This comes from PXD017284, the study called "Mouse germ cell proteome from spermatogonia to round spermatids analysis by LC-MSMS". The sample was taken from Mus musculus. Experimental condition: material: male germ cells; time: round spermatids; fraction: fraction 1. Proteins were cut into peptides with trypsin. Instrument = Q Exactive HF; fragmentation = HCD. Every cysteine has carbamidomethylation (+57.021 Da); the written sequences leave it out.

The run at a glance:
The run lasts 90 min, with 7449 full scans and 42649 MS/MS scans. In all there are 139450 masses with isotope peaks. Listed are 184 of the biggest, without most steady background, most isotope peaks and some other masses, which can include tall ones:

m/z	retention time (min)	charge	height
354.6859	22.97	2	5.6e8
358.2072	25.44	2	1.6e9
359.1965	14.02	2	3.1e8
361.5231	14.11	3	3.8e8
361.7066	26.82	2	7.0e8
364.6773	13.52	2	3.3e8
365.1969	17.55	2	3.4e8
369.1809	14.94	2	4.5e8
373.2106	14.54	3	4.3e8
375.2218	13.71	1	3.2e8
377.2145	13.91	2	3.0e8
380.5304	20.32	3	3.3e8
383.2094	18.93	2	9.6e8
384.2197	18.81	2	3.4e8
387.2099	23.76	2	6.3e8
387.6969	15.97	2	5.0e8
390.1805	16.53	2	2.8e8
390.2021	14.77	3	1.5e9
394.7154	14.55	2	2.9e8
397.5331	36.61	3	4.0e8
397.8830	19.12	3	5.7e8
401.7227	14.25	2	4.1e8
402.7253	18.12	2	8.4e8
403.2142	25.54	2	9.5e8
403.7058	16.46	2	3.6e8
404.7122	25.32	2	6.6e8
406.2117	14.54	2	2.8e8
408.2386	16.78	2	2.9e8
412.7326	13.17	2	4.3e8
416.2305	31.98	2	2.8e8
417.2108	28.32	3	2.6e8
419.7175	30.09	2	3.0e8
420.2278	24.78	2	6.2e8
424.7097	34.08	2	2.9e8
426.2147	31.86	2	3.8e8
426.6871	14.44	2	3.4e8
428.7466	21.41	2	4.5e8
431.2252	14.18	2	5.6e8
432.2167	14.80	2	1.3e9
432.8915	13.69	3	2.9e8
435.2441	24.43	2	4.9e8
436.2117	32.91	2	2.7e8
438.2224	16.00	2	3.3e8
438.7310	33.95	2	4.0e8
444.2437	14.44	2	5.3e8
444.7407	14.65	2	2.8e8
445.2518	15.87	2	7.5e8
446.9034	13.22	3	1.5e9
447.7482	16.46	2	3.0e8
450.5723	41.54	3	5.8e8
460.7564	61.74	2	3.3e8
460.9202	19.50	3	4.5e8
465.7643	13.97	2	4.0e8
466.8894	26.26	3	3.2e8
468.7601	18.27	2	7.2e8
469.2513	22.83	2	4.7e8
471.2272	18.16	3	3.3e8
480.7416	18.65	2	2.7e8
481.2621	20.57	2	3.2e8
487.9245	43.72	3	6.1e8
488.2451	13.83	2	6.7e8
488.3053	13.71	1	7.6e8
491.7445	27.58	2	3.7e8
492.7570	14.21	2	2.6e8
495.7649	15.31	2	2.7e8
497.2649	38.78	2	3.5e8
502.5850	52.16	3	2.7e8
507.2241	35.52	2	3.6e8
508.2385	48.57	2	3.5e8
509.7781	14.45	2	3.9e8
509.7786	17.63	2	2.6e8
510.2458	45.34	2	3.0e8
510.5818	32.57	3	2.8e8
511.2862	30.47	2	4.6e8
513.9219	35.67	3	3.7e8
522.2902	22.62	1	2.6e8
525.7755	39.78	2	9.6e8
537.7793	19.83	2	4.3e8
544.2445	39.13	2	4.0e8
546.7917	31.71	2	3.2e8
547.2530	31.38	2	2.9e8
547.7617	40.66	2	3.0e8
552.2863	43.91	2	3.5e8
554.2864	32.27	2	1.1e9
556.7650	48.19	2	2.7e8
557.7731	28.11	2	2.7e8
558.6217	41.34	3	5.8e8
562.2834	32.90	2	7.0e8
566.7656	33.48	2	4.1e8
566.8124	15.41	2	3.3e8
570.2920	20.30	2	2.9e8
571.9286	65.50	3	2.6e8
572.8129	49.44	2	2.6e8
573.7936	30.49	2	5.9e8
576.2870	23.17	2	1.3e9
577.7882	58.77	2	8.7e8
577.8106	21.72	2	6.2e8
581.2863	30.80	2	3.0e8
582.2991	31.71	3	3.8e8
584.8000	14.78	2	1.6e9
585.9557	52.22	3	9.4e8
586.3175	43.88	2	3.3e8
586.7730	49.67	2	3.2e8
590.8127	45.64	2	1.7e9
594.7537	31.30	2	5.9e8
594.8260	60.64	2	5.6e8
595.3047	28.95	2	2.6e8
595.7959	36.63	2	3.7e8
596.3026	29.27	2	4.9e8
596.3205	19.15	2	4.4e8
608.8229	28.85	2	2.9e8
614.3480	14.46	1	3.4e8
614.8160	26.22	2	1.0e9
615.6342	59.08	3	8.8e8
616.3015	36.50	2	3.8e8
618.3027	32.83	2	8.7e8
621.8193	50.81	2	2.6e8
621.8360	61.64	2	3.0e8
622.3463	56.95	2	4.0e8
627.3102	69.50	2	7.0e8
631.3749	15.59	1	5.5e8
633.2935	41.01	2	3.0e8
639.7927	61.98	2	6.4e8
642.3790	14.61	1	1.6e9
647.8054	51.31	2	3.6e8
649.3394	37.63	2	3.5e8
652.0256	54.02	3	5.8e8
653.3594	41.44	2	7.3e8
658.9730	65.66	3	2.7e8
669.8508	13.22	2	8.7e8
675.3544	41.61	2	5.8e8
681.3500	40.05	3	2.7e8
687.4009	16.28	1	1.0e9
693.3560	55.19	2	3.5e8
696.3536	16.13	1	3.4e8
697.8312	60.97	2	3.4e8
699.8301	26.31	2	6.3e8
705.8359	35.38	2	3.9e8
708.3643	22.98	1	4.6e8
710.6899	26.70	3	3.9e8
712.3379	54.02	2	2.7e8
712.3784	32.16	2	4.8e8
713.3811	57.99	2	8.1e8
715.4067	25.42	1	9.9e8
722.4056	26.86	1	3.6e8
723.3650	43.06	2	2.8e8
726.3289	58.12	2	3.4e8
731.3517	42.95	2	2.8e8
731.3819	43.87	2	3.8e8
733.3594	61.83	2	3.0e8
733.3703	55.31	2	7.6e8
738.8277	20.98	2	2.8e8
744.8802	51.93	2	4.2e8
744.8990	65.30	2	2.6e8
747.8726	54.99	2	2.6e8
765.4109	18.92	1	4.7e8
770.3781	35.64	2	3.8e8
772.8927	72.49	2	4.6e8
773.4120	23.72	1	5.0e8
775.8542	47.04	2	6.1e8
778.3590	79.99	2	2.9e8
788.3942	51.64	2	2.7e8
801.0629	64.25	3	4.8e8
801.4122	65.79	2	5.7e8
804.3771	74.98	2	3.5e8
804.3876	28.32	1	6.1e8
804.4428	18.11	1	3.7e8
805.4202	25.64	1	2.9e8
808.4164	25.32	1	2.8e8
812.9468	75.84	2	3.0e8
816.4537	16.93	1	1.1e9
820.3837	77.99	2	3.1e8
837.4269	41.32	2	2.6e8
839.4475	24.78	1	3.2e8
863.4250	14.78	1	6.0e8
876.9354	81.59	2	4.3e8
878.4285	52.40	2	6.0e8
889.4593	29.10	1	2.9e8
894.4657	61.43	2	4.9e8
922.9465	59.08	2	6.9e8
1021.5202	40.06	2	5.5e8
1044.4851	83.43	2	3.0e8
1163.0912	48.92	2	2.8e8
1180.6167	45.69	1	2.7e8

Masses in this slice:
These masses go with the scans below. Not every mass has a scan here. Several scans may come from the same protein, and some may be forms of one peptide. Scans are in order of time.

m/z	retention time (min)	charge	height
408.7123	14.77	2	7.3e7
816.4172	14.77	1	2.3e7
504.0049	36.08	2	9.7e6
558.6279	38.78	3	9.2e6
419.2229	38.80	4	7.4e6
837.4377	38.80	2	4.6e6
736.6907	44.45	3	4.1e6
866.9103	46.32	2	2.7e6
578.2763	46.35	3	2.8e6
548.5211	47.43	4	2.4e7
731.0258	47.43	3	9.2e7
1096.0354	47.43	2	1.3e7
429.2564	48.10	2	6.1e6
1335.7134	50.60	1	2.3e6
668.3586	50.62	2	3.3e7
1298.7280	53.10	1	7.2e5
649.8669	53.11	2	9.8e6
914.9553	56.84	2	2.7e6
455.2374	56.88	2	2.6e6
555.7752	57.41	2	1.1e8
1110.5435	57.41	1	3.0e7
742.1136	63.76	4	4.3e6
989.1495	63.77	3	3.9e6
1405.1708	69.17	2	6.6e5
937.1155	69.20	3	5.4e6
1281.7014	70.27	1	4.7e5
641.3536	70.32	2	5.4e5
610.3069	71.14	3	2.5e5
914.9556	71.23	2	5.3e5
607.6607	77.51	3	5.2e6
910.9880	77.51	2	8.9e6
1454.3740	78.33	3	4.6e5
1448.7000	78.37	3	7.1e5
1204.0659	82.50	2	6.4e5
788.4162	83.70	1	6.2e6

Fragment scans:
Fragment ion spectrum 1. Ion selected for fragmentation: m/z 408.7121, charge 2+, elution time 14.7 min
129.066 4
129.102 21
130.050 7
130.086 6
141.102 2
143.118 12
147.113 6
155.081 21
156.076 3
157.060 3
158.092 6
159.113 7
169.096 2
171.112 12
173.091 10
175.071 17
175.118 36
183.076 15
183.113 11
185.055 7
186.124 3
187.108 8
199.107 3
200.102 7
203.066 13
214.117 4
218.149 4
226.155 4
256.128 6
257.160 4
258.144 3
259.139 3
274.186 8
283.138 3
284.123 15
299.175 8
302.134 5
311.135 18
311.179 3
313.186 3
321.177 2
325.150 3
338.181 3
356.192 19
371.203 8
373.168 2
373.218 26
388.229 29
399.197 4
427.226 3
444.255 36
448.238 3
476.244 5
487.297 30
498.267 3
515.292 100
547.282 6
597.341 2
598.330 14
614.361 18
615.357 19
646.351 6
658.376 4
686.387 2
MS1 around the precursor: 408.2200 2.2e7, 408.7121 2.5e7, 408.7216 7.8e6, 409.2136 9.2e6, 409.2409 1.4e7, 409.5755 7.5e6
Peaks accounted for: 175.118: y(1) +R, 373.218: y(3) +PT, 444.255: y(4) +A, 515.292: y(5) +A, 614.361: y(6) +V, 203.066: b(2) +DS, 302.134: b(3) +V, 373.168: b(4) +A, 158.092: y(1)-NH3, 259.139: y(2)-NH3, 356.192: y(3)-NH3, 427.226: y(4)-NH3, 214.117: y(4)-NH3 2+, 498.267: y(5)-NH3, 185.055: b(2)-H2O, 284.123: b(3)-H2O, 175.071: a(2), 141.102: internal AP-CO, 143.118: internal VA-CO, 159.113: internal SV-CO, 169.096: internal AP, 171.112: internal VA, 187.108: internal SV, 199.107: internal PT, 258.144: internal SVA
Top candidate: DSVAAPTR, firm, 99%
Source protein: Testicular spindle-associated protein SHCBP1L (Shcbp1l, Q3TTP0)

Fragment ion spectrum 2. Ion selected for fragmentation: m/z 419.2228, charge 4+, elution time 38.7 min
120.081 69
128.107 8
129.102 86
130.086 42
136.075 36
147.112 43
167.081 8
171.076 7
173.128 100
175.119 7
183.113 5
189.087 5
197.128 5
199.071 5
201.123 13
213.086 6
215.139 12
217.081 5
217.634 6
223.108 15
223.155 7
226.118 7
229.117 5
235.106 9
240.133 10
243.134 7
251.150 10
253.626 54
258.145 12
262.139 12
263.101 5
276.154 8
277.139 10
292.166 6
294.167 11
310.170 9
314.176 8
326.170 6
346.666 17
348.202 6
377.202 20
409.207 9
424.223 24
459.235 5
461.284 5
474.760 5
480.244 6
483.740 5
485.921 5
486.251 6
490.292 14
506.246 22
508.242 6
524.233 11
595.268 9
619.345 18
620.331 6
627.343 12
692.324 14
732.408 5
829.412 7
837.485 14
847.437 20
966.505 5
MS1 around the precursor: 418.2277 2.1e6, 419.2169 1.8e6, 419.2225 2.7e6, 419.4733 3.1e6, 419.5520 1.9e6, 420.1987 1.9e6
Peaks accounted for: 147.112: y(1) +K, 276.154: y(2) +E, 377.202: y(3) +T, 490.292: y(4) +I, 627.343: y(5) +H, 314.176: y(5) 2+, 837.485: y(7) +PL, 201.123: b(2) +SL, 129.102: y(1)-H2O, 130.086: y(1)-NH3, 258.145: y(2)-H2O, 474.760: y(8)-H2O 2+, 183.113: b(2)-H2O, 173.128: a(2), 348.202: internal PLH, 461.284: internal PLHI, 508.242: internal ESYK, 136.075: imm. Y
Top candidate: SLESYKEPLHITEK, firm, 99%
Source protein: Tektin-1 (Tekt1, Q9DAJ2)

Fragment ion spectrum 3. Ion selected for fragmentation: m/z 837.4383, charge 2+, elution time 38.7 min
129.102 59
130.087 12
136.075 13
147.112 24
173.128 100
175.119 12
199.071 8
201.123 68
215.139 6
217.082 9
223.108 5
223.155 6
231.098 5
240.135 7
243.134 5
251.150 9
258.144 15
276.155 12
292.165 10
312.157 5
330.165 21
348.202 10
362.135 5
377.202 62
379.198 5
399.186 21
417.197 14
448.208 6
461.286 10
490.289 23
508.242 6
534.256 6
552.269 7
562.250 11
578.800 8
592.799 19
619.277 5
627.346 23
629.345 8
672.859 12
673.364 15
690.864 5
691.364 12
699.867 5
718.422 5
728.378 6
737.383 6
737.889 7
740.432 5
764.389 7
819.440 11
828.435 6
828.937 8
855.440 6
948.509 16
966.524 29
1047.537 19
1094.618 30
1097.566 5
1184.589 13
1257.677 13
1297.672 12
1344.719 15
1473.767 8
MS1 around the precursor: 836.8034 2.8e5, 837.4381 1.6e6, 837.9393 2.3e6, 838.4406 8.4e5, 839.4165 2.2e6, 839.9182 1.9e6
The same neutral mass as scan 2, at another charge and at about the same time. Shared peaks include that scan's b(2), y(1), y(2), y(3), y(4) and y(5).
Peaks accounted for: 147.112: y(1) +K, 276.155: y(2) +E, 377.202: y(3) +T, 490.289: y(4) +I, 627.346: y(5) +H, 740.432: y(6) +L, 966.524: y(8) +EP, 1094.618: y(9) +K, 1257.677: y(10) +Y, 629.345: y(10) 2+, 1344.719: y(11) +S, 672.859: y(11) 2+, 1473.767: y(12) +E, 737.383: y(12) 2+, 201.123: b(2) +SL, 330.165: b(3) +E, 417.197: b(4) +S, 1047.537: b(9), 1184.589: b(10) +H, 592.799: b(10) 2+, 1297.672: b(11) +I, 699.867: b(12) 2+ +T, 764.389: b(13) 2+ +E, 129.102: y(1)-H2O, 130.087: y(1)-NH3, 258.144: y(2)-H2O, 948.509: y(8)-H2O, 728.378: y(12)-H2O 2+, 312.157: b(3)-H2O, 399.186: b(4)-H2O, 562.250: b(5)-H2O, 690.864: b(12)-H2O 2+, 173.128: a(2), 828.435: parent-H2O 2+, 199.071: internal ES-H2O, 215.139: internal IT, 217.082: internal ES, 223.155: internal LH-CO, 231.098: internal TE, 243.134: internal LE, 251.150: internal LH, 292.165: internal YK, 348.202: internal PLH, 379.198: internal SYK, 461.286: internal PLHI, 508.242: internal ESYK, 136.075: imm. Y, 673.364: y(11) 2+ M+1, 737.889: y(12) 2+ M+1, 828.937: parent-H2O 2+ M+1
Top candidate: SLESYKEPLHITEK, firm, 98%
Source protein: Tektin-1 (Tekt1, Q9DAJ2)

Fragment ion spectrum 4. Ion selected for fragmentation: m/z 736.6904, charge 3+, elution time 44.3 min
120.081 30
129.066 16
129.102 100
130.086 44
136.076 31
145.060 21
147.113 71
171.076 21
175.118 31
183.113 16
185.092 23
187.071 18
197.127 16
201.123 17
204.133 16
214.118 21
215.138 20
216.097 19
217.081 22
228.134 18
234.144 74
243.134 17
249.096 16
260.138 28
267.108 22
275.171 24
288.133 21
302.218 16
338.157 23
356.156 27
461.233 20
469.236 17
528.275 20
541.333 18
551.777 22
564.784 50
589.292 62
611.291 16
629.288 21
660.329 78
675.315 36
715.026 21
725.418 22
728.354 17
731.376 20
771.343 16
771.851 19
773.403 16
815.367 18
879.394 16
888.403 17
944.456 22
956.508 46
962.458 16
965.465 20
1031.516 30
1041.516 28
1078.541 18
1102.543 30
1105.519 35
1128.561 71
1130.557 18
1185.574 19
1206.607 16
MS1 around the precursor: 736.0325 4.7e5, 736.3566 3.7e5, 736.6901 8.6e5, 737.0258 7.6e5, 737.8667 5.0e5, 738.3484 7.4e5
Peaks accounted for: 147.113: y(1) +K, 234.144: y(2) +S, 1102.543: y(10), 551.777: y(10) 2+, 528.275: b(4), 675.315: b(5) +M(+15.99), 338.157: b(5) 2+, 1105.519: b(9), 771.343: b(13) 2+, 888.403: b(15) 2+ +SF, 129.102: y(1)-H2O, 130.086: y(1)-NH3, 1041.516: b(9)-CH4SO, 879.394: b(15)-H2O 2+, 715.026: parent-CH4SO 3+, 120.081: imm. F, 771.851: b(13) 2+ M+1
Top candidate: REEIM(+15.99)ITSEPSHDSFVVSK picked at isotope +1, good, 85%
Source protein: Testicular spindle-associated protein SHCBP1L (Shcbp1l, Q3TTP0)

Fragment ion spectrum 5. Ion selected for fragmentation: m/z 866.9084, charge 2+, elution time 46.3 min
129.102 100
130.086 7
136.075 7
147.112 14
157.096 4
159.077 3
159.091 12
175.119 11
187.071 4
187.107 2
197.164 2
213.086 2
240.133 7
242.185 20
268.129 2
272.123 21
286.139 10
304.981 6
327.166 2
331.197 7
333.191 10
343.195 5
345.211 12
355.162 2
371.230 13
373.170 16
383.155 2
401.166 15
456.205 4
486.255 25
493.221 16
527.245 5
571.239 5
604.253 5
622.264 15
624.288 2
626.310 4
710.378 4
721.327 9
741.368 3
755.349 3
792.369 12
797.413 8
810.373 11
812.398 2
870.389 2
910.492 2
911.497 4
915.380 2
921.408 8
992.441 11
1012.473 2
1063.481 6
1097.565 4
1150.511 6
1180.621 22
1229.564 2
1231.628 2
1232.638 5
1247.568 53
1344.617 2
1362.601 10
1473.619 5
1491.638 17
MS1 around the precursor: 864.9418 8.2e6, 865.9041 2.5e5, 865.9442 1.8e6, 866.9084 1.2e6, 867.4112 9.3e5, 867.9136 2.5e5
Peaks accounted for: 147.112: y(1) +K, 333.191: y(2) +W, 493.221: y(3) +C, 622.264: y(4) +E, 721.327: y(5) +V, 792.369: y(6) +A, 921.408: y(7) +E, 992.441: y(8) +A, 1063.481: y(9) +A, 1150.511: y(10) +S, 1247.568: y(11) +P, 624.288: y(11) 2+, 1362.601: y(12) +D, 1491.638: y(13) +E, 810.373: y(14) 2+ +K, 242.185: b(2) +IK, 371.230: b(3) +E, 486.255: b(4) +D, 741.368: b(7) +PSA, 129.102: y(1)-H2O, 130.086: y(1)-NH3, 604.253: y(4)-H2O, 1229.564: y(11)-H2O, 1473.619: y(13)-H2O, 159.077: internal SA, 213.086: internal DP, 272.123: internal AAE, 327.166: internal PSAA, 355.162: internal KED-H2O, 373.170: internal KED, 456.205: internal PSAAE, 527.245: internal PSAAEA, 159.091: imm. W
Top candidate: IKEDPSAAEAVECWK, firm, 99%
Source protein: Testicular spindle-associated protein SHCBP1L (Shcbp1l, Q3TTP0)

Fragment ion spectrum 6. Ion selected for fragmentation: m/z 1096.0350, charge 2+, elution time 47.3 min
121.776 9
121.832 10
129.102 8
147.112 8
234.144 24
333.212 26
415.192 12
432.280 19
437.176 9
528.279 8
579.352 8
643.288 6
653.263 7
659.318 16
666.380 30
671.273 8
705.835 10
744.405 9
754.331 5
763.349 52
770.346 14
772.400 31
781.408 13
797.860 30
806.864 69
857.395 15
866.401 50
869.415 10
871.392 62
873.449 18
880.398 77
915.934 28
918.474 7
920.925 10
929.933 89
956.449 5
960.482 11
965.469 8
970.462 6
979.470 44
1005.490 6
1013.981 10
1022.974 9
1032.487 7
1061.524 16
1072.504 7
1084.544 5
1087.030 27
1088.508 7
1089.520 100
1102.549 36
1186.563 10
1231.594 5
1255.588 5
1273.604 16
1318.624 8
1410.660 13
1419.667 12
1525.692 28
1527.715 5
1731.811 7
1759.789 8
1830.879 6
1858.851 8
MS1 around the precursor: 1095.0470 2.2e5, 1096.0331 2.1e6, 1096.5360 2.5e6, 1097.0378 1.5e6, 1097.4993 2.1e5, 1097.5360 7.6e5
Peaks accounted for: 147.112: y(1) +K, 234.144: y(2) +S, 333.212: y(3) +V, 432.280: y(4) +V, 579.352: y(5) +F, 666.380: y(6) +S, 781.408: y(7) +D, 918.474: y(8) +H, 1005.490: y(9) +S, 1102.549: y(10) +P, 1231.594: y(11) +E, 1318.624: y(12) +S, 1419.667: y(13) +T, 415.192: b(3) +REE, 528.279: b(4) +I, 659.318: b(5) +M, 772.400: b(6) +I, 873.449: b(7) +T, 960.482: b(8) +S, 1089.520: b(9) +E, 1273.604: b(11) +PS, 1410.660: b(12) +H, 705.835: b(12) 2+, 1525.692: b(13) +D, 763.349: b(13) 2+, 806.864: b(14) 2+ +S, 1759.789: b(15) +F, 880.398: b(15) 2+, 1858.851: b(16) +V, 929.933: b(16) 2+, 979.470: b(17) 2+ +V, 1022.974: b(18) 2+ +S, 129.102: y(1)-H2O, 1084.544: y(10)-H2O, 1072.504: b(9)-NH3, 1255.588: b(11)-H2O, 797.860: b(14)-H2O 2+, 871.392: b(15)-H2O 2+, 920.925: b(16)-H2O 2+, 970.462: b(17)-H2O 2+, 1013.981: b(18)-H2O 2+, 744.405: a(6), 1061.524: a(9), 1087.030: parent-H2O 2+, 437.176: internal PSHD, 671.273: internal PSHDSF
Top candidate: REEIMITSEPSHDSFVVSK, firm, 99%
Source protein: Testicular spindle-associated protein SHCBP1L (Shcbp1l, Q3TTP0)

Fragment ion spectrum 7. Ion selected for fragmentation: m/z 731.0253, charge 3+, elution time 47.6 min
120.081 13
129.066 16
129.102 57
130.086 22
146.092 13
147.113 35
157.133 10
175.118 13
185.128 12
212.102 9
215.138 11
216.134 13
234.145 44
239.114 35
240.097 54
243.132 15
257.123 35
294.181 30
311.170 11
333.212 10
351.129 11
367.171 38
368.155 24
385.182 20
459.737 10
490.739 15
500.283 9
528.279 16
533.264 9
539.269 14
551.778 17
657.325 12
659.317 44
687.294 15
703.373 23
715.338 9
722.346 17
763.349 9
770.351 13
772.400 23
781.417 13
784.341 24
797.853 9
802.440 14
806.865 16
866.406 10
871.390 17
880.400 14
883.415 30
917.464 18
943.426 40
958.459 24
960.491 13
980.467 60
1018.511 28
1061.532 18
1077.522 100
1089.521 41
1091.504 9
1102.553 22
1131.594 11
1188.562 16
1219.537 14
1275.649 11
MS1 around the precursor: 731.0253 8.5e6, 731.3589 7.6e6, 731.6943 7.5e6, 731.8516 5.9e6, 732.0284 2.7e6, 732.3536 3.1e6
Same neutral mass as scan 6, at another charge and at about the same time. Shared peaks include scan 6's b(9), b(13) 2+, b(14) 2+, b(15) 2+, y(1), y(2), y(3) and y(10).
Peaks accounted for: 147.113: y(1) +K, 234.145: y(2) +S, 333.212: y(3) +V, 459.737: y(8) 2+, 1102.553: y(10) +PS, 551.778: y(10) 2+, 528.279: b(4), 659.317: b(5) +M, 772.400: b(6) +I, 1089.521: b(9) +TSE, 763.349: b(13) 2+, 806.865: b(14) 2+ +S, 880.400: b(15) 2+ +F, 129.102: y(1)-H2O, 130.086: y(1)-NH3, 216.134: y(2)-H2O, 797.853: b(14)-H2O 2+, 871.390: b(15)-H2O 2+, 500.283: a(4), 1061.532: a(9), 120.081: imm. F
Top candidate: REEIMITSEPSHDSFVVSK, firm, 99%
Source protein: Testicular spindle-associated protein SHCBP1L (Shcbp1l, Q3TTP0)
Apparently also in the isolation window: QQQPPPETFDFK [z=2] - 257.123: b(2), 294.181: y(2), 385.182: b(3), 657.325: y(5), 883.415: y(7), 980.467: y(8), 1077.522: y(9)

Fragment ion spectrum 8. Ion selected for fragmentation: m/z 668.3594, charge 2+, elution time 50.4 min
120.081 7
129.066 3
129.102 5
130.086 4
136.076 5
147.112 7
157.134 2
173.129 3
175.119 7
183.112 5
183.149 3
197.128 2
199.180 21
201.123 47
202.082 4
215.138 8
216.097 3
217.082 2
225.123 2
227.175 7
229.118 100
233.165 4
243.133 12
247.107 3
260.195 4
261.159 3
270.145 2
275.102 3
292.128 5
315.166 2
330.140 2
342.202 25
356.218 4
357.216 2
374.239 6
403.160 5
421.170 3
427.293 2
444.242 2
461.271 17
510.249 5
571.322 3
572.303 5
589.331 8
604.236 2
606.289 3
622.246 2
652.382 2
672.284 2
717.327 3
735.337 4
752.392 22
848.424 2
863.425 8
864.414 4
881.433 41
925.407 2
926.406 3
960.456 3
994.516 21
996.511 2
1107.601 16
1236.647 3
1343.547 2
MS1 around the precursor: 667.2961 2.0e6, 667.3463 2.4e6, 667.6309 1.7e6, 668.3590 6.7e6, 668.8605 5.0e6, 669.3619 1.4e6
Peaks accounted for: 147.112: y(1) +K, 260.195: y(2) +I, 374.239: y(3) +N, 461.271: y(4) +S, 589.331: y(5) +Q, 752.392: y(6) +Y, 881.433: y(7) +E, 994.516: y(8) +I, 1107.601: y(9) +L, 1236.647: y(10) +E, 229.118: b(2) +VE, 342.202: b(3) +L, 129.102: y(1)-H2O, 130.086: y(1)-NH3, 357.216: y(3)-NH3, 444.242: y(4)-NH3, 571.322: y(5)-H2O, 572.303: y(5)-NH3, 863.425: y(7)-H2O, 864.414: y(7)-NH3, 201.123: a(2), 199.180: internal LI-CO, 202.082: internal SN, 215.138: internal EL-CO, 216.097: internal QS, 225.123: internal EL-H2O, 227.175: internal LI, 243.133: internal EL, 292.128: internal YQ, 315.166: internal SNI, 330.140: internal QSN, 356.218: internal ELI, 403.160: internal EYQ-H2O, 421.170: internal EYQ, 136.076: imm. Y
Top candidate: VELIEYQSNIK, firm, 99%
Source protein: Testicular spindle-associated protein SHCBP1L (Shcbp1l, Q3TTP0)

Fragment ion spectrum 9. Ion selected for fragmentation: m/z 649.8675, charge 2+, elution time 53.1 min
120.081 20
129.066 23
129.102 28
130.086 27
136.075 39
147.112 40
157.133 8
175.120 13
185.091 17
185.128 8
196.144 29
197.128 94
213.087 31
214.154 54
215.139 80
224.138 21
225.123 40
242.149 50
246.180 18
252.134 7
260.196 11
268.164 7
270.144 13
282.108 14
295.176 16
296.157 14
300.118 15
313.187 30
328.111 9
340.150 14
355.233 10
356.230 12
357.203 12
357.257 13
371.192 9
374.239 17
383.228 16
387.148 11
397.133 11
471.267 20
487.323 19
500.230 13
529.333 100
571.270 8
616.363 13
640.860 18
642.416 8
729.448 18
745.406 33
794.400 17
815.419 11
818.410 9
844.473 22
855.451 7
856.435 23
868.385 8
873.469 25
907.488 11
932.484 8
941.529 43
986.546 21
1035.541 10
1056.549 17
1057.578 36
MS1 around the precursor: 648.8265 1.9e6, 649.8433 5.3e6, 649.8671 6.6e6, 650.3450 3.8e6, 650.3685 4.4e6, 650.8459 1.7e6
Peaks accounted for: 147.112: y(1) +K, 246.180: y(2) +V, 374.239: y(3) +Q, 487.323: y(4) +I, 616.363: y(5) +E, 745.406: y(6) +E, 873.469: y(7) +Q, 986.546: y(8) +L, 1057.578: y(9) +A, 242.149: b(2) +QL, 313.187: b(3) +A, 129.102: y(1)-H2O, 130.086: y(1)-NH3, 356.230: y(3)-H2O, 855.451: y(7)-H2O, 856.435: y(7)-NH3, 224.138: b(2)-H2O, 225.123: b(2)-NH3, 295.176: b(3)-H2O, 296.157: b(3)-NH3, 794.400: b(7)-H2O, 907.488: b(8)-H2O, 1035.541: b(9)-H2O, 214.154: a(2), 640.860: parent-H2O 2+, 371.192: internal LQE, 387.148: internal QEE, 500.230: internal LQEE
Top candidate: QLALQEEIQVK, firm, 99%
Source protein: Tektin-1 (Tekt1, Q9DAJ2)

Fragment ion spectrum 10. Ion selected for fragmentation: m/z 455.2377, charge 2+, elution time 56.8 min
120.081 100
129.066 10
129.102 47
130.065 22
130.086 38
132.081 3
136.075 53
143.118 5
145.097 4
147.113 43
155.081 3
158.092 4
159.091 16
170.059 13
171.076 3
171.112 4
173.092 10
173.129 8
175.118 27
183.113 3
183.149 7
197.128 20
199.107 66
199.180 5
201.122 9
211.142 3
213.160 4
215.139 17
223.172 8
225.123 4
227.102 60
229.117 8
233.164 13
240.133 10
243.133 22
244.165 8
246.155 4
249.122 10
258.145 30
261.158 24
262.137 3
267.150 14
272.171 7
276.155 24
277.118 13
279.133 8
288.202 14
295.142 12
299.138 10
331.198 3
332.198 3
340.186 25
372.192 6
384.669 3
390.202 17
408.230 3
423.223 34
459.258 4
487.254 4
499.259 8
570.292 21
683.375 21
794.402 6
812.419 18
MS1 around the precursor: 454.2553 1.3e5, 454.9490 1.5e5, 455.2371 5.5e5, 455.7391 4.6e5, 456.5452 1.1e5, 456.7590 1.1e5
Peaks accounted for: 147.113: y(1) +K, 276.155: y(2) +E, 423.223: y(3) +F, 570.292: y(4) +F, 683.375: y(5) +L, 812.419: y(6) +E, 227.102: b(2) +PE, 340.186: b(3) +L, 487.254: b(4) +F, 129.102: y(1)-H2O, 130.086: y(1)-NH3, 258.145: y(2)-H2O, 794.402: y(6)-H2O, 199.107: a(2), 459.258: a(4), 215.139: internal EL-CO, 225.123: internal EL-H2O, 233.164: internal LF-CO, 243.133: internal EL, 249.122: internal FE-CO, 261.158: internal LF, 267.150: internal FF-CO, 277.118: internal FE, 295.142: internal FF, 372.192: internal ELF-H2O, 390.202: internal ELF, 408.230: internal LFF, 120.081: imm. F
Top candidate: PELFFEK, firm, 99%
Source protein: Testicular spindle-associated protein SHCBP1L (Shcbp1l, Q3TTP0)

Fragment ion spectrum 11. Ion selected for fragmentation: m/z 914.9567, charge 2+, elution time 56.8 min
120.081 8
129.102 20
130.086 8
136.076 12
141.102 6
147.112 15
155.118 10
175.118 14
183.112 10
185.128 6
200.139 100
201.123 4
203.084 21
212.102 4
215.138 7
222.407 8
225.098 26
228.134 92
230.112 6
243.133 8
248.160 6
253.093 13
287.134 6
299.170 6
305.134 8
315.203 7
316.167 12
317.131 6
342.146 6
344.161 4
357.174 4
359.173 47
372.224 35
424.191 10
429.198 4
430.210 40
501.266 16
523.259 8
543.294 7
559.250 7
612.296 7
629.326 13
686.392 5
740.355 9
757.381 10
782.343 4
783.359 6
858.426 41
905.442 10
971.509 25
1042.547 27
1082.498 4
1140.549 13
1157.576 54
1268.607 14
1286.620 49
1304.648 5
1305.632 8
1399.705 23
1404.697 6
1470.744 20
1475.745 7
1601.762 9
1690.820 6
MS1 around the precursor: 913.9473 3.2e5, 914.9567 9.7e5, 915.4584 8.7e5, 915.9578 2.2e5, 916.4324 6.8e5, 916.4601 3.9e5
Peaks accounted for: 147.112: y(1) +K, 315.203: y(3) +PA, 372.224: y(4) +G, 501.266: y(5) +E, 629.326: y(6) +Q, 757.381: y(7) +Q, 858.426: y(8) +T, 971.509: y(9) +I, 1042.547: y(10) +A, 1157.576: y(11) +N(+0.98), 1286.620: y(12) +E, 1399.705: y(13) +L, 1470.744: y(14) +A, 1601.762: y(15) +M, 228.134: b(2) +NI, 359.173: b(3) +M, 430.210: b(4) +A, 543.294: b(5) +L, 129.102: y(1)-H2O, 130.086: y(1)-NH3, 201.123: y(2)-NH3, 612.296: y(6)-NH3, 740.355: y(7)-NH3, 1140.549: y(11)-NH3, 1268.607: y(12)-H2O, 342.146: b(3)-NH3, 200.139: a(2), 185.128: internal AL, 203.084: internal MA, 212.102: internal TQ-H2O, 215.138: internal IT, 230.112: internal TQ, 243.133: internal LE, 316.167: internal IMA, 429.198: internal ALEN(+0.98)
Top candidate: NIMALEN(+0.98)AITQQEGPAK, firm, 99%
Source protein: Tektin-1 (Tekt1, Q9DAJ2)

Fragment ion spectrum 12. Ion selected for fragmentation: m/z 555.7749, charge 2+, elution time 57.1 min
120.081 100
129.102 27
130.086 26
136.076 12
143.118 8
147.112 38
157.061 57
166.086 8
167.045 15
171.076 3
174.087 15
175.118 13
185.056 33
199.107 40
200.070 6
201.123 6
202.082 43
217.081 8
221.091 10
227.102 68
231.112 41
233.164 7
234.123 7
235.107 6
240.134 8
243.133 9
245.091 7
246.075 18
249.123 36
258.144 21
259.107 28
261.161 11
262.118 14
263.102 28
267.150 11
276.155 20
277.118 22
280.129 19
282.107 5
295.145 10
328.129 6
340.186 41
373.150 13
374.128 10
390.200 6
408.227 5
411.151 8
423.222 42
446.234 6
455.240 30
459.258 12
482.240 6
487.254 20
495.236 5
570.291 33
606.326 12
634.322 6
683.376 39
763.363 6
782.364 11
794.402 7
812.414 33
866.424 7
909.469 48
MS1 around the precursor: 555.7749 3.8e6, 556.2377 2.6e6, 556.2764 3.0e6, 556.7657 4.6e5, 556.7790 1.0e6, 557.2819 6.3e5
Against scan 10, this peptide measures about 201.07 Da heavier. Recurring here: that scan's y(1), y(2), y(3), y(4), y(5) and y(6).
Peaks accounted for: 147.112: y(1) +K, 276.155: y(2) +E, 423.222: y(3) +F, 570.291: y(4) +F, 683.376: y(5) +L, 812.414: y(6) +E, 909.469: y(7) +P, 455.240: y(7) 2+, 202.082: b(2) +SN, 129.102: y(1)-H2O, 130.086: y(1)-NH3, 258.144: y(2)-H2O, 794.402: y(6)-H2O, 446.234: y(7)-H2O 2+, 185.056: b(2)-NH3, 282.107: b(3)-NH3, 411.151: b(4)-NH3, 174.087: a(2), 199.107: internal PE-CO, 227.102: internal PE, 233.164: internal LF-CO, 243.133: internal EL, 249.123: internal FE-CO, 259.107: internal FE-H2O, 261.161: internal LF, 267.150: internal FF-CO, 277.118: internal FE, 295.145: internal FF, 340.186: internal PEL, 390.200: internal ELF, 408.227: internal LFF, 487.254: internal PELF, 634.322: internal PELFF, 763.363: internal PELFFE, 120.081: imm. F
Top candidate: SNPELFFEK, firm, 99%
Source protein: Testicular spindle-associated protein SHCBP1L (Shcbp1l, Q3TTP0)

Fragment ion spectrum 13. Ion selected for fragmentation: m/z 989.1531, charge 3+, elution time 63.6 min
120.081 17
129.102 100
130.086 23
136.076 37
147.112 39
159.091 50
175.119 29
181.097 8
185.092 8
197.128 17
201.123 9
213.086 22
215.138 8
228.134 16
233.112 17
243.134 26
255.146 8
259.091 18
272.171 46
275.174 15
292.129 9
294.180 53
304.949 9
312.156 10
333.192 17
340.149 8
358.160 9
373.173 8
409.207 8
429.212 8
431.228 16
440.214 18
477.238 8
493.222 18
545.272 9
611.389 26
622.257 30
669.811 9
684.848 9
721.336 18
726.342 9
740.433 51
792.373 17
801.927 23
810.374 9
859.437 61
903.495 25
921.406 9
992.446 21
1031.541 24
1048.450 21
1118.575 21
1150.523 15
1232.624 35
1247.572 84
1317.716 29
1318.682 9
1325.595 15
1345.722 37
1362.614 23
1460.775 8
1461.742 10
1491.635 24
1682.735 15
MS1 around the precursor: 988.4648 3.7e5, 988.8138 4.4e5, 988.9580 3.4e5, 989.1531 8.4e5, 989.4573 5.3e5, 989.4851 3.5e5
Peaks accounted for: 147.112: y(1) +K, 333.192: y(2) +W, 493.222: y(3) +C, 622.257: y(4) +E, 721.336: y(5) +V, 792.373: y(6) +A, 921.406: y(7) +E, 992.446: y(8) +A, 1150.523: y(10) +SA, 1247.572: y(11) +P, 1362.614: y(12) +D, 1491.635: y(13) +E, 810.374: y(14) 2+ +K, 611.389: b(5), 740.433: b(6) +E, 903.495: b(7) +Y, 1031.541: b(8) +Q, 1118.575: b(9) +S, 1232.624: b(10) +N, 1345.722: b(11) +I, 801.927: b(13) 2+ +KE, 859.437: b(14) 2+ +D, 129.102: y(1)-H2O, 130.086: y(1)-NH3, 120.081: b(2)-NH3 2+, 1317.716: a(11), 185.092: internal PS, 213.086: internal DP, 215.138: internal EL-CO, 228.134: internal NI, 243.134: internal EL, 292.129: internal YQ, 373.173: internal KED, 136.076: imm. Y, 159.091: imm. W
Top candidate: RVELIEYQSNIKEDPSAAEAVECWK picked at isotope +1, firm, 99%
Source protein: Testicular spindle-associated protein SHCBP1L (Shcbp1l, Q3TTP0)

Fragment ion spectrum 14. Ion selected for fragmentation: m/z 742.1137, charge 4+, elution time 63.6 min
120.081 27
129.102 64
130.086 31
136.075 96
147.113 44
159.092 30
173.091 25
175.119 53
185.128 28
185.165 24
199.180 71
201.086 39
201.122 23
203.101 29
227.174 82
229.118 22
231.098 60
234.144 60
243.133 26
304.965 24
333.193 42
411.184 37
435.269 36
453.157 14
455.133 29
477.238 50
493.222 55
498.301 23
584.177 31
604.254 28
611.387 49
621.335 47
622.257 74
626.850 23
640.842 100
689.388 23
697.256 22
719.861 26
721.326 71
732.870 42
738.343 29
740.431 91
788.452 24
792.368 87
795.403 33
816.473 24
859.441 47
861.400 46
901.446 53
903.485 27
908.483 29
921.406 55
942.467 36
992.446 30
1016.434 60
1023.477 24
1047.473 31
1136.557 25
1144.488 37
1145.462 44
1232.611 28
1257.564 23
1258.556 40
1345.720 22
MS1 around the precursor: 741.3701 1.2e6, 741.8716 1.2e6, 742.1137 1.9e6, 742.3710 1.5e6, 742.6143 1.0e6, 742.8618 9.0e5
Peaks accounted for: 147.113: y(1) +K, 333.193: y(2) +W, 493.222: y(3) +C, 622.257: y(4) +E, 721.326: y(5) +V, 792.368: y(6) +A, 921.406: y(7) +E, 992.446: y(8) +A, 498.301: b(4), 611.387: b(5) +I, 740.431: b(6) +E, 903.485: b(7) +Y, 1232.611: b(10) +QSN, 1345.720: b(11) +I, 859.441: b(14) 2+ +KED, 129.102: y(1)-H2O, 130.086: y(1)-NH3, 604.254: y(4)-H2O, 120.081: b(2)-NH3 2+, 942.467: b(16)-H2O 2+, 136.075: imm. Y, 159.092: imm. W
Top candidate: RVELIEYQSNIKEDPSAAEAVECWK picked at isotope +1, firm, 99%
Source protein: Testicular spindle-associated protein SHCBP1L (Shcbp1l, Q3TTP0)

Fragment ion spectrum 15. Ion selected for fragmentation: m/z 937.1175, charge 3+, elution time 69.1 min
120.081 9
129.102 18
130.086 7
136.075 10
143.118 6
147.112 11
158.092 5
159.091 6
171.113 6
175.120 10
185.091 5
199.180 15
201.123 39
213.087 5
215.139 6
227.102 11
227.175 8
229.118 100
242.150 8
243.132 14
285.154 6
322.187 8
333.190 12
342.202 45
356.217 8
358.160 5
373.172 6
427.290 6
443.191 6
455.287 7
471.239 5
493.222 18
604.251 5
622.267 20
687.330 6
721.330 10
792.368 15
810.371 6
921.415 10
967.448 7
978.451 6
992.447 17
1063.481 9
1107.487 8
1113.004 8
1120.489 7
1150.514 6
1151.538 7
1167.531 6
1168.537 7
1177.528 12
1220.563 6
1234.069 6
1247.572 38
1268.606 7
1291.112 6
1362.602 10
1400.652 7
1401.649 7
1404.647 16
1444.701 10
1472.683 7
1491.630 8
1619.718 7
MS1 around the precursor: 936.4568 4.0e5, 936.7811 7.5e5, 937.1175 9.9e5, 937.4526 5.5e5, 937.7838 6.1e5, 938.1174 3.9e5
Peaks accounted for: 147.112: y(1) +K, 333.190: y(2) +W, 493.222: y(3) +C, 622.267: y(4) +E, 721.330: y(5) +V, 792.368: y(6) +A, 921.415: y(7) +E, 992.447: y(8) +A, 1063.481: y(9) +A, 1150.514: y(10) +S, 1247.572: y(11) +P, 1362.602: y(12) +D, 1491.630: y(13) +E, 1619.718: y(14) +K, 810.371: y(14) 2+, 967.448: y(17) 2+ +SNI, 1113.004: y(19) 2+ +YQ, 1177.528: y(20) 2+ +E, 1234.069: y(21) 2+ +I, 229.118: b(2) +VE, 342.202: b(3) +L, 455.287: b(4) +I, 129.102: y(1)-H2O, 130.086: y(1)-NH3, 604.251: y(4)-H2O, 1168.537: y(20)-H2O 2+, 201.123: a(2), 427.290: a(4), 143.118: internal AV-CO, 171.113: internal AV, 185.091: internal PS, 199.180: internal LI-CO, 213.087: internal DP, 215.139: internal EL-CO, 227.175: internal LI, 243.132: internal EL, 356.217: internal ELI, 373.172: internal KED, 136.075: imm. Y, 159.091: imm. W
Top candidate: VELIEYQSNIKEDPSAAEAVECWK picked at isotope +1, firm, 99%
Source protein: Testicular spindle-associated protein SHCBP1L (Shcbp1l, Q3TTP0)

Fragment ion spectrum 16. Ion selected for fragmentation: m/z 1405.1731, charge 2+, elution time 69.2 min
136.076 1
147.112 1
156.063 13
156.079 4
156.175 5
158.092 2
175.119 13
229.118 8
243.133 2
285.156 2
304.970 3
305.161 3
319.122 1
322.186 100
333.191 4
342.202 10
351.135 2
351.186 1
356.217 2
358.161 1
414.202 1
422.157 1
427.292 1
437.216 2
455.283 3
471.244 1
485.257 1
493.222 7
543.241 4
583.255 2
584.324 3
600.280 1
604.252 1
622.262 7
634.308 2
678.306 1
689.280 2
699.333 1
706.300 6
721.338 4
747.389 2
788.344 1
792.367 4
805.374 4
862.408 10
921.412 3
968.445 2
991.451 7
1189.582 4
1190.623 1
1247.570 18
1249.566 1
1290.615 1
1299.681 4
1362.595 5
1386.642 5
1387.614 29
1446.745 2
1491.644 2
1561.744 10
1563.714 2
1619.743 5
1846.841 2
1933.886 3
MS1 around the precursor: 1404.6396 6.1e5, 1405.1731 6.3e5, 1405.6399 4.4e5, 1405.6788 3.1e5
Peaks accounted for: 147.112: y(1) +K, 333.191: y(2) +W, 493.222: y(3) +C, 622.262: y(4) +E, 721.338: y(5) +V, 792.367: y(6) +A, 921.412: y(7) +E, 1247.570: y(11), 1362.595: y(12) +D, 1491.644: y(13) +E, 1619.743: y(14) +K, 1846.841: y(16) +NI, 1933.886: y(17) +S, 1290.615: y(22) 2+, 229.118: b(2) +VE, 342.202: b(3) +L, 455.283: b(4) +I, 584.324: b(5) +E, 747.389: b(6) +Y, 1446.745: b(12), 604.252: y(4)-H2O, 1299.681: b(11)-H2O, 427.292: a(4), 356.217: internal ELI, 485.257: internal ELIE, 136.076: imm. Y
Top candidate: VELIEYQSNIKEDPSAAEAVECWK picked at isotope +1, firm, 99%
Source protein: Testicular spindle-associated protein SHCBP1L (Shcbp1l, Q3TTP0)

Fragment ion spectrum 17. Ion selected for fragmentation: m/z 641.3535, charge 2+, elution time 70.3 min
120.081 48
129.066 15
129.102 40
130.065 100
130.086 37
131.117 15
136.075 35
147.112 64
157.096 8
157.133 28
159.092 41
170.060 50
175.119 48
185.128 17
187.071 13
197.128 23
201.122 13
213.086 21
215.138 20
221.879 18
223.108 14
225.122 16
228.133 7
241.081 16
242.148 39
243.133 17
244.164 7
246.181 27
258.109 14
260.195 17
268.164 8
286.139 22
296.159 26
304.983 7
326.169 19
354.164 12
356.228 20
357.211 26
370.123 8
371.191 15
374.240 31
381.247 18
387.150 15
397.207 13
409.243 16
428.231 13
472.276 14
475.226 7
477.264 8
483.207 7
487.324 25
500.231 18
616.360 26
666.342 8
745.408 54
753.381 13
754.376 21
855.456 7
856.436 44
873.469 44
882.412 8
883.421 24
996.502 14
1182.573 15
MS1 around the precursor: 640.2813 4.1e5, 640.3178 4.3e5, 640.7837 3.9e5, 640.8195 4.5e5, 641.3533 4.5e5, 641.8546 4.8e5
Relative to scan 9, the neutral mass is about 17.03 Da lighter. Shared peaks include scan 9's y(1), y(2), y(3), y(4), y(5), y(6) and y(7). Moved by the same mass: that scan's b(2) to 225.122, b(3) to 296.159.
Peaks accounted for: 147.112: y(1) +K, 246.181: y(2) +V, 374.240: y(3) +Q, 487.324: y(4) +I, 616.360: y(5) +E, 745.408: y(6) +E, 873.469: y(7) +Q, 225.122: b(2) +(-17.03)-QL, 296.159: b(3) +A, 409.243: b(4) +L, 666.342: b(6) +QE, 129.102: y(1)-H2O, 130.086: y(1)-NH3, 356.228: y(3)-H2O, 357.211: y(3)-NH3, 855.456: y(7)-H2O, 856.436: y(7)-NH3, 428.231: y(7)-H2O 2+, 197.128: a(2), 268.164: a(3), 381.247: a(4), 371.191: internal LQE, 387.150: internal QEE, 500.231: internal LQEE
Top candidate: (-17.03)-QLALQEEIQVK, firm, 99%
Source protein: Tektin-1 (Tekt1, Q9DAJ2)

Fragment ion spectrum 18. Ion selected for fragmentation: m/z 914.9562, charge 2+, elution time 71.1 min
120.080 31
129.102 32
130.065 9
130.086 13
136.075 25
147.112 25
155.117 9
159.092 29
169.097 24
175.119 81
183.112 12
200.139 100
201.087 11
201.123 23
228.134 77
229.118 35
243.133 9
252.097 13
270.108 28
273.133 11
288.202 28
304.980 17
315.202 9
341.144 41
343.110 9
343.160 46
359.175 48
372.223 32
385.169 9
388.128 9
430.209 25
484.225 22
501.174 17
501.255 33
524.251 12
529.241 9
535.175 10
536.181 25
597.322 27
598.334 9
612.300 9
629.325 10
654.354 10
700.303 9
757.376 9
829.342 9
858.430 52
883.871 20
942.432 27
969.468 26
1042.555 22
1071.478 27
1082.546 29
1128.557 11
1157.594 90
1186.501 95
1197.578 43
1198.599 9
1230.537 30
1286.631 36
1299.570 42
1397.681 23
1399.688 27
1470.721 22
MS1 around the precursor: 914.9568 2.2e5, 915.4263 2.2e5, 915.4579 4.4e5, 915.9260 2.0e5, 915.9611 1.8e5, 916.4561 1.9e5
Same precursor as scan 11, but 14 min later. The peaks in common include scan 11's y(6), y(7), y(8), y(10), y(11), y(12), y(13) and y(14).
Peaks accounted for: 147.112: y(1) +K, 315.202: y(3) +PA, 372.223: y(4) +G, 629.325: y(6) +QE, 757.376: y(7) +Q, 858.430: y(8) +T, 1042.555: y(10) +AI, 1157.594: y(11) +N(+0.98), 1286.631: y(12) +E, 1399.688: y(13) +L, 1470.721: y(14) +A, 228.134: b(2) +NI, 359.175: b(3) +M, 430.209: b(4) +A, 129.102: y(1)-H2O, 130.086: y(1)-NH3, 201.123: y(2)-NH3, 612.300: y(6)-NH3, 200.139: a(2)
Top candidate: NIMALEN(+0.98)AITQQEGPAK, firm, 99%
Source protein: Tektin-1 (Tekt1, Q9DAJ2)

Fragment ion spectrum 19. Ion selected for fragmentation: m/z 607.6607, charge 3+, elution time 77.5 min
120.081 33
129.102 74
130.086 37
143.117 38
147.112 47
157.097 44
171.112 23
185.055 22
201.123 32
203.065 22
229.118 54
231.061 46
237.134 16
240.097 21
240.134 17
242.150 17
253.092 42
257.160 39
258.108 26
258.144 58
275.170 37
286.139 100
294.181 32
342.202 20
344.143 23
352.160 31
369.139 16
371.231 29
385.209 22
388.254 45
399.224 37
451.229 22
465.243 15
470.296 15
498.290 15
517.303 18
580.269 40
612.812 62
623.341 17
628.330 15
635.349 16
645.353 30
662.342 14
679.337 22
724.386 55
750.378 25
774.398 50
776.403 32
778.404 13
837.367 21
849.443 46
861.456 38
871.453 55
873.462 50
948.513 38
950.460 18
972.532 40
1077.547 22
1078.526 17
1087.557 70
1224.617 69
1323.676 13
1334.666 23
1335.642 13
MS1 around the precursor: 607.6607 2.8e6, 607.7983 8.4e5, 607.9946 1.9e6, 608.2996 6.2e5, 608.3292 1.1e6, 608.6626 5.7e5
Peaks accounted for: 147.112: y(1) +K, 275.170: y(2) +Q, 388.254: y(3) +L, 645.353: y(5) +QE, 774.398: y(6) +E, 873.462: y(7) +V, 972.532: y(8) +V, 1087.557: y(9) +D, 1224.617: y(10) +H, 612.812: y(10) 2+, 1323.676: y(11) +V, 662.342: y(11) 2+, 776.403: y(13) 2+ +DL, 861.456: y(15) 2+ +GI, 157.097: b(2) +VG, 385.209: b(4) +ID, 498.290: b(5) +L, 849.443: b(8) +VHD, 948.513: b(9) +V, 130.086: y(1)-NH3, 257.160: y(2)-H2O, 258.144: y(2)-NH3, 371.231: y(3)-NH3, 628.330: y(5)-NH3, 129.102: a(2), 470.296: a(5), 143.117: internal GI-CO, 171.112: internal GI, 201.123: internal ID-CO, 229.118: internal ID, 237.134: internal VH, 240.097: internal EQ-H2O, 242.150: internal LQ, 253.092: internal HD, 258.108: internal EQ, 286.139: internal GID, 342.202: internal IDL, 352.160: internal VHD, 399.224: internal GIDL, 451.229: internal VHDV, 465.243: internal DLVH
Top candidate: VGIDLVHDVVEQELQK, firm, 99%
Source protein: Tektin-1 (Tekt1, Q9DAJ2)

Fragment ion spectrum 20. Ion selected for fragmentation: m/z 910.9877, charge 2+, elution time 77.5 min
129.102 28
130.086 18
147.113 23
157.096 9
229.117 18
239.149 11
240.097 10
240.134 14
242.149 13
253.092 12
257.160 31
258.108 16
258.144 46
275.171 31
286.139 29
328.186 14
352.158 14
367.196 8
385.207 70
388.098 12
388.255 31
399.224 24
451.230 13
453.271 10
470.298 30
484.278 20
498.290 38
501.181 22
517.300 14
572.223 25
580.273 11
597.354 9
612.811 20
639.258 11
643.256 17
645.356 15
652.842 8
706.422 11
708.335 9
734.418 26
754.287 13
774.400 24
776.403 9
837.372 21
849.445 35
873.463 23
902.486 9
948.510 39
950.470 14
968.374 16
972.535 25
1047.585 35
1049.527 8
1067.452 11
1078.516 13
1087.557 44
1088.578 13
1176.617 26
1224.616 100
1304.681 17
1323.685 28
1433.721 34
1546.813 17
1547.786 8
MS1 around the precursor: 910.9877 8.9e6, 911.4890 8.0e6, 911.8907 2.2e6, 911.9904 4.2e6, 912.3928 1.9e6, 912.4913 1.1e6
The same neutral mass as scan 19, at another charge and at about the same time. Recurring here: that scan's y(6), y(7), y(8), y(9), y(10), y(10) 2+, y(11) and y(13) 2+.
Peaks accounted for: 147.113: y(1) +K, 275.171: y(2) +Q, 388.255: y(3) +L, 517.300: y(4) +E, 645.356: y(5) +Q, 774.400: y(6) +E, 873.463: y(7) +V, 972.535: y(8) +V, 1087.557: y(9) +D, 1224.616: y(10) +H, 612.811: y(10) 2+, 1323.685: y(11) +V, 776.403: y(13) 2+ +DL, 157.096: b(2) +VG, 385.207: b(4) +ID, 498.290: b(5) +L, 597.354: b(6) +V, 734.418: b(7) +H, 849.445: b(8) +D, 948.510: b(9) +V, 1047.585: b(10) +V, 1176.617: b(11) +E, 1304.681: b(12) +Q, 652.842: b(12) 2+, 1433.721: b(13) +E, 1546.813: b(14) +L, 130.086: y(1)-NH3, 257.160: y(2)-H2O, 258.144: y(2)-NH3, 367.196: b(4)-H2O, 129.102: a(2), 470.298: a(5), 706.422: a(7), 902.486: parent-NH3 2+, 229.117: internal ID, 240.097: internal EQ-H2O, 242.149: internal LQ, 253.092: internal HD, 258.108: internal EQ, 286.139: internal GID, 328.186: internal DLV, 352.158: internal VHD, 399.224: internal GIDL, 451.230: internal VHDV
Top candidate: VGIDLVHDVVEQELQK, firm, 99%
Source protein: Tektin-1 (Tekt1, Q9DAJ2)

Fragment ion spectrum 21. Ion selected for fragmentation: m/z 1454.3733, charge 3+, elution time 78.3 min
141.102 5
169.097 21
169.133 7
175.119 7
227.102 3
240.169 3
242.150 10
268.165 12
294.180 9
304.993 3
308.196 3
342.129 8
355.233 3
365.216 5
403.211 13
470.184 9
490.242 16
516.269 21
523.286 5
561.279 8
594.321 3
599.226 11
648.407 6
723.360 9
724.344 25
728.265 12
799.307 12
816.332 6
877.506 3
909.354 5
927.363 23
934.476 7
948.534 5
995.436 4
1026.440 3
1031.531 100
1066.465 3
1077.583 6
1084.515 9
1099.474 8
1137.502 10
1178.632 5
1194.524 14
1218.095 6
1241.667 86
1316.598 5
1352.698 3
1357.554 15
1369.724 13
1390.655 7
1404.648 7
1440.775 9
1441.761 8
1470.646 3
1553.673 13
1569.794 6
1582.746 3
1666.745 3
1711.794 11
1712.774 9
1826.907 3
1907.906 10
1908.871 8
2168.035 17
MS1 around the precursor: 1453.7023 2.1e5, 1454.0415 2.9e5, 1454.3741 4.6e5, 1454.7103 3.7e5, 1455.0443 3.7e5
Peaks accounted for: 175.119: y(1) +R, 403.211: y(3) +PM, 490.242: y(4) +S, 561.279: y(5) +A, 724.344: y(6) +Y, 934.476: y(8) +PI, 1031.531: y(9) +P, 516.269: y(9) 2+, 1241.667: y(11) +PL, 1369.724: y(12) +Q, 1440.775: y(13) +A, 1569.794: y(14) +E, 1826.907: y(16) +QE, 2168.035: y(19) +PED, 1084.515: y(19) 2+, 1218.095: y(22) 2+ +PAV, 242.150: b(2) +LQ, 355.233: b(3) +L, 648.407: b(6) +PPV, 877.506: b(8) +TQ, 1077.583: b(10) +AE, 1178.632: b(11) +T, 1582.746: b(14) +CDE, 1711.794: b(15) +E, 1352.698: y(12)-NH3, 141.102: internal PA-CO, 169.097: internal PA, 227.102: internal PE, 268.165: internal VPA, 294.180: internal PPV, 308.196: internal LPP, 342.129: internal PED, 365.216: internal PAVP, 470.184: internal PEDQ, 523.286: internal PPVTQ, 594.321: internal PPVTQA, 599.226: internal PEDQE
Top candidate: LQLPPVTQAETCDEEP(+15.99)VPAVPEDQEEAQPLPPIYASPMR picked at isotope +3, tentative, 40%; else LQLPPVTQAETCDEEPVP(+15.99)AVPEDQEEAQPLPPIYASPMR picked at isotope +3, speculative, 15%
The site of the modification is ambiguous.
Source protein: Testicular spindle-associated protein SHCBP1L (Shcbp1l, Q3TTP0), if the peptide is right

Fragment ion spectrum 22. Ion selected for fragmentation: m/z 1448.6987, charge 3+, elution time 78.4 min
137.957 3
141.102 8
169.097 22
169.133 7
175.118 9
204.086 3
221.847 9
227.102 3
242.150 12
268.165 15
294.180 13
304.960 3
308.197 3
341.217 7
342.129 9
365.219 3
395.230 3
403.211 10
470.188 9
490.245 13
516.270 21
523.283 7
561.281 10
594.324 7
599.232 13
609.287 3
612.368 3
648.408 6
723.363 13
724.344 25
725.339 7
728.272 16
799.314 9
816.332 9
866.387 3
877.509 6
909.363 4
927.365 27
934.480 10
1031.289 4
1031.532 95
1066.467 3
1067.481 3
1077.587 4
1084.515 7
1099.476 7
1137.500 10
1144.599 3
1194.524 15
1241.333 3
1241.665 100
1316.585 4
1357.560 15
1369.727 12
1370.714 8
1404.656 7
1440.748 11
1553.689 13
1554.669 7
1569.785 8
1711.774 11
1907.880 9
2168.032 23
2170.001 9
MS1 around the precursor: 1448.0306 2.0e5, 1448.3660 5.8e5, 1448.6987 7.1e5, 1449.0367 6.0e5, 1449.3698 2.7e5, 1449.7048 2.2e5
Peaks accounted for: 175.118: y(1) +R, 403.211: y(3) +PM, 490.245: y(4) +S, 561.281: y(5) +A, 724.344: y(6) +Y, 934.480: y(8) +PI, 1031.532: y(9) +P, 516.270: y(9) 2+, 1144.599: y(10) +L, 1241.665: y(11) +P, 1369.727: y(12) +Q, 1440.748: y(13) +A, 1569.785: y(14) +E, 2168.032: y(19), 1084.515: y(19) 2+, 242.150: b(2) +LQ, 648.408: b(6), 877.509: b(8) +TQ, 1077.587: b(10) +AE, 1711.774: b(15), 1907.880: b(17) +PV, 141.102: internal PA-CO, 169.097: internal PA, 227.102: internal EP, 268.165: internal VPA, 294.180: internal PPV, 308.197: internal LPP, 342.129: internal PED, 365.219: internal PVPA, 395.230: internal PPVT, 470.188: internal PEDQ, 523.283: internal PPVTQ, 594.324: internal PPVTQA, 599.232: internal PEDQE, 609.287: internal PAVPED, 728.272: internal PEDQEE
Top candidate: LQLPPVTQAETCDEEPVPAVPEDQEEAQPLPPIYASPMR picked at isotope +2, firm, 99%
Source protein: Testicular spindle-associated protein SHCBP1L (Shcbp1l, Q3TTP0)

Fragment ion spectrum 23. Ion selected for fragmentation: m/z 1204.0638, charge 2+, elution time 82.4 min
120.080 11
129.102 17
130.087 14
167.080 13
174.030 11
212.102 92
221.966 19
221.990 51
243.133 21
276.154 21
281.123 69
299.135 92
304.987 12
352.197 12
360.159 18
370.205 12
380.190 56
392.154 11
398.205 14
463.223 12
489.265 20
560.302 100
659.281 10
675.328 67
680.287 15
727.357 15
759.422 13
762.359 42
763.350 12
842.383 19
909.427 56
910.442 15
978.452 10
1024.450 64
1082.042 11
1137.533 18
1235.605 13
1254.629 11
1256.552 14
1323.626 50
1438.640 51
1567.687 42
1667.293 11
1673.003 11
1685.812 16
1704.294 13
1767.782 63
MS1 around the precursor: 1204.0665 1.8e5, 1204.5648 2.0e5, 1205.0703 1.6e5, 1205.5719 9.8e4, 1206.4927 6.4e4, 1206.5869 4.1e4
Peaks accounted for: 276.154: y(2) +EK, 489.265: y(4) +NV, 560.302: y(5) +A, 675.328: y(6) +N(+0.98), 762.359: y(7) +S, 909.427: y(8) +F, 1024.450: y(9) +D, 1137.533: y(10) +L, 1323.626: y(11) +W, 1438.640: y(12) +D, 1567.687: y(13) +E, 1767.782: y(15) +SL, 243.133: b(2) +IE, 727.357: b(7), 129.102: y(1)-H2O, 130.087: y(1)-NH3, 212.102: internal PN, 281.123: internal PNS-H2O, 299.135: internal PNS, 120.080: imm. F
Top candidate: IEPNSVSLEDWLDFSN(+0.98)ANVEK, firm, 99%
Source protein: Tektin-1 (Tekt1, Q9DAJ2)

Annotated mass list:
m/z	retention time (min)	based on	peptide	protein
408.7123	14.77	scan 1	DSVAAPTR	Shcbp1l
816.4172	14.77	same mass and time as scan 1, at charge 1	DSVAAPTR	Shcbp1l
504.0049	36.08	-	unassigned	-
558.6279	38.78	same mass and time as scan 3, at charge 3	SLESYKEPLHITEK	Tekt1
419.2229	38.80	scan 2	SLESYKEPLHITEK	Tekt1
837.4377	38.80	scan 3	SLESYKEPLHITEK	Tekt1
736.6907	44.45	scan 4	REEIM(+15.99)ITSEPSHDSFVVSK picked at isotope +1	Shcbp1l
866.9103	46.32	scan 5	IKEDPSAAEAVECWK	Shcbp1l
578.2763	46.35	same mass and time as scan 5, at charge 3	IKEDPSAAEAVECWK	Shcbp1l
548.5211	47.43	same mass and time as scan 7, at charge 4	REEIMITSEPSHDSFVVSK	Shcbp1l
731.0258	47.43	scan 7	REEIMITSEPSHDSFVVSK	Shcbp1l
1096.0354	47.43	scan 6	REEIMITSEPSHDSFVVSK	Shcbp1l
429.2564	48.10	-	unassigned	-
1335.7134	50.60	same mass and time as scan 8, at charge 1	VELIEYQSNIK	Shcbp1l
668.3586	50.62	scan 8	VELIEYQSNIK	Shcbp1l
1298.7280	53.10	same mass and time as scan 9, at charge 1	QLALQEEIQVK	Tekt1
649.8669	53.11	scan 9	QLALQEEIQVK	Tekt1
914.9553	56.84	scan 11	NIMALEN(+0.98)AITQQEGPAK	Tekt1
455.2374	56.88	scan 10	PELFFEK	Shcbp1l
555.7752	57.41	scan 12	SNPELFFEK	Shcbp1l
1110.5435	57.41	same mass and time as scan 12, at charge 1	SNPELFFEK	Shcbp1l
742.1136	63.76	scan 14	RVELIEYQSNIKEDPSAAEAVECWK picked at isotope +1	Shcbp1l
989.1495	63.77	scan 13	RVELIEYQSNIKEDPSAAEAVECWK picked at isotope +1	Shcbp1l
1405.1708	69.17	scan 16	VELIEYQSNIKEDPSAAEAVECWK picked at isotope +1	Shcbp1l
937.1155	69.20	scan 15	VELIEYQSNIKEDPSAAEAVECWK picked at isotope +1	Shcbp1l
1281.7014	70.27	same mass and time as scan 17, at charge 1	(-17.03)-QLALQEEIQVK	Tekt1
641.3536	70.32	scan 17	(-17.03)-QLALQEEIQVK	Tekt1
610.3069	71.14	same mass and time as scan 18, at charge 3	NIMALEN(+0.98)AITQQEGPAK	Tekt1
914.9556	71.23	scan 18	NIMALEN(+0.98)AITQQEGPAK	Tekt1
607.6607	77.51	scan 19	VGIDLVHDVVEQELQK	Tekt1
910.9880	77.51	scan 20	VGIDLVHDVVEQELQK	Tekt1
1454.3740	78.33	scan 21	LQLPPVTQAETCDEEP(+15.99)VPAVPEDQEEAQPLPPIYASPMR picked at isotope +3 (only a guess)	Shcbp1l, if the peptide is right
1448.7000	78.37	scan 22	LQLPPVTQAETCDEEPVPAVPEDQEEAQPLPPIYASPMR picked at isotope +2	Shcbp1l
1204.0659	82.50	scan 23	IEPNSVSLEDWLDFSN(+0.98)ANVEK	Tekt1
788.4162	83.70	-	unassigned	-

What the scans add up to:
- Scans 1, 4, 5, 6, 7, 8, 10, 12, 13, 14, 15, 16 and 22: 9 peptides of Testicular spindle-associated protein SHCBP1L (Shcbp1l, Q3TTP0). These scans cover residues 31-38, 63-101, 149-157, 300-324 and 436-454 of its 639 residues. Scan 21 may belong here too.
- Scans 2, 3, 9, 11, 17, 18, 19, 20 and 23: 5 peptides of Tektin-1 (Tekt1, Q9DAJ2). These scans cover residues 101-114, 123-138, 207-227, 295-311 and 369-379 of its 418 residues.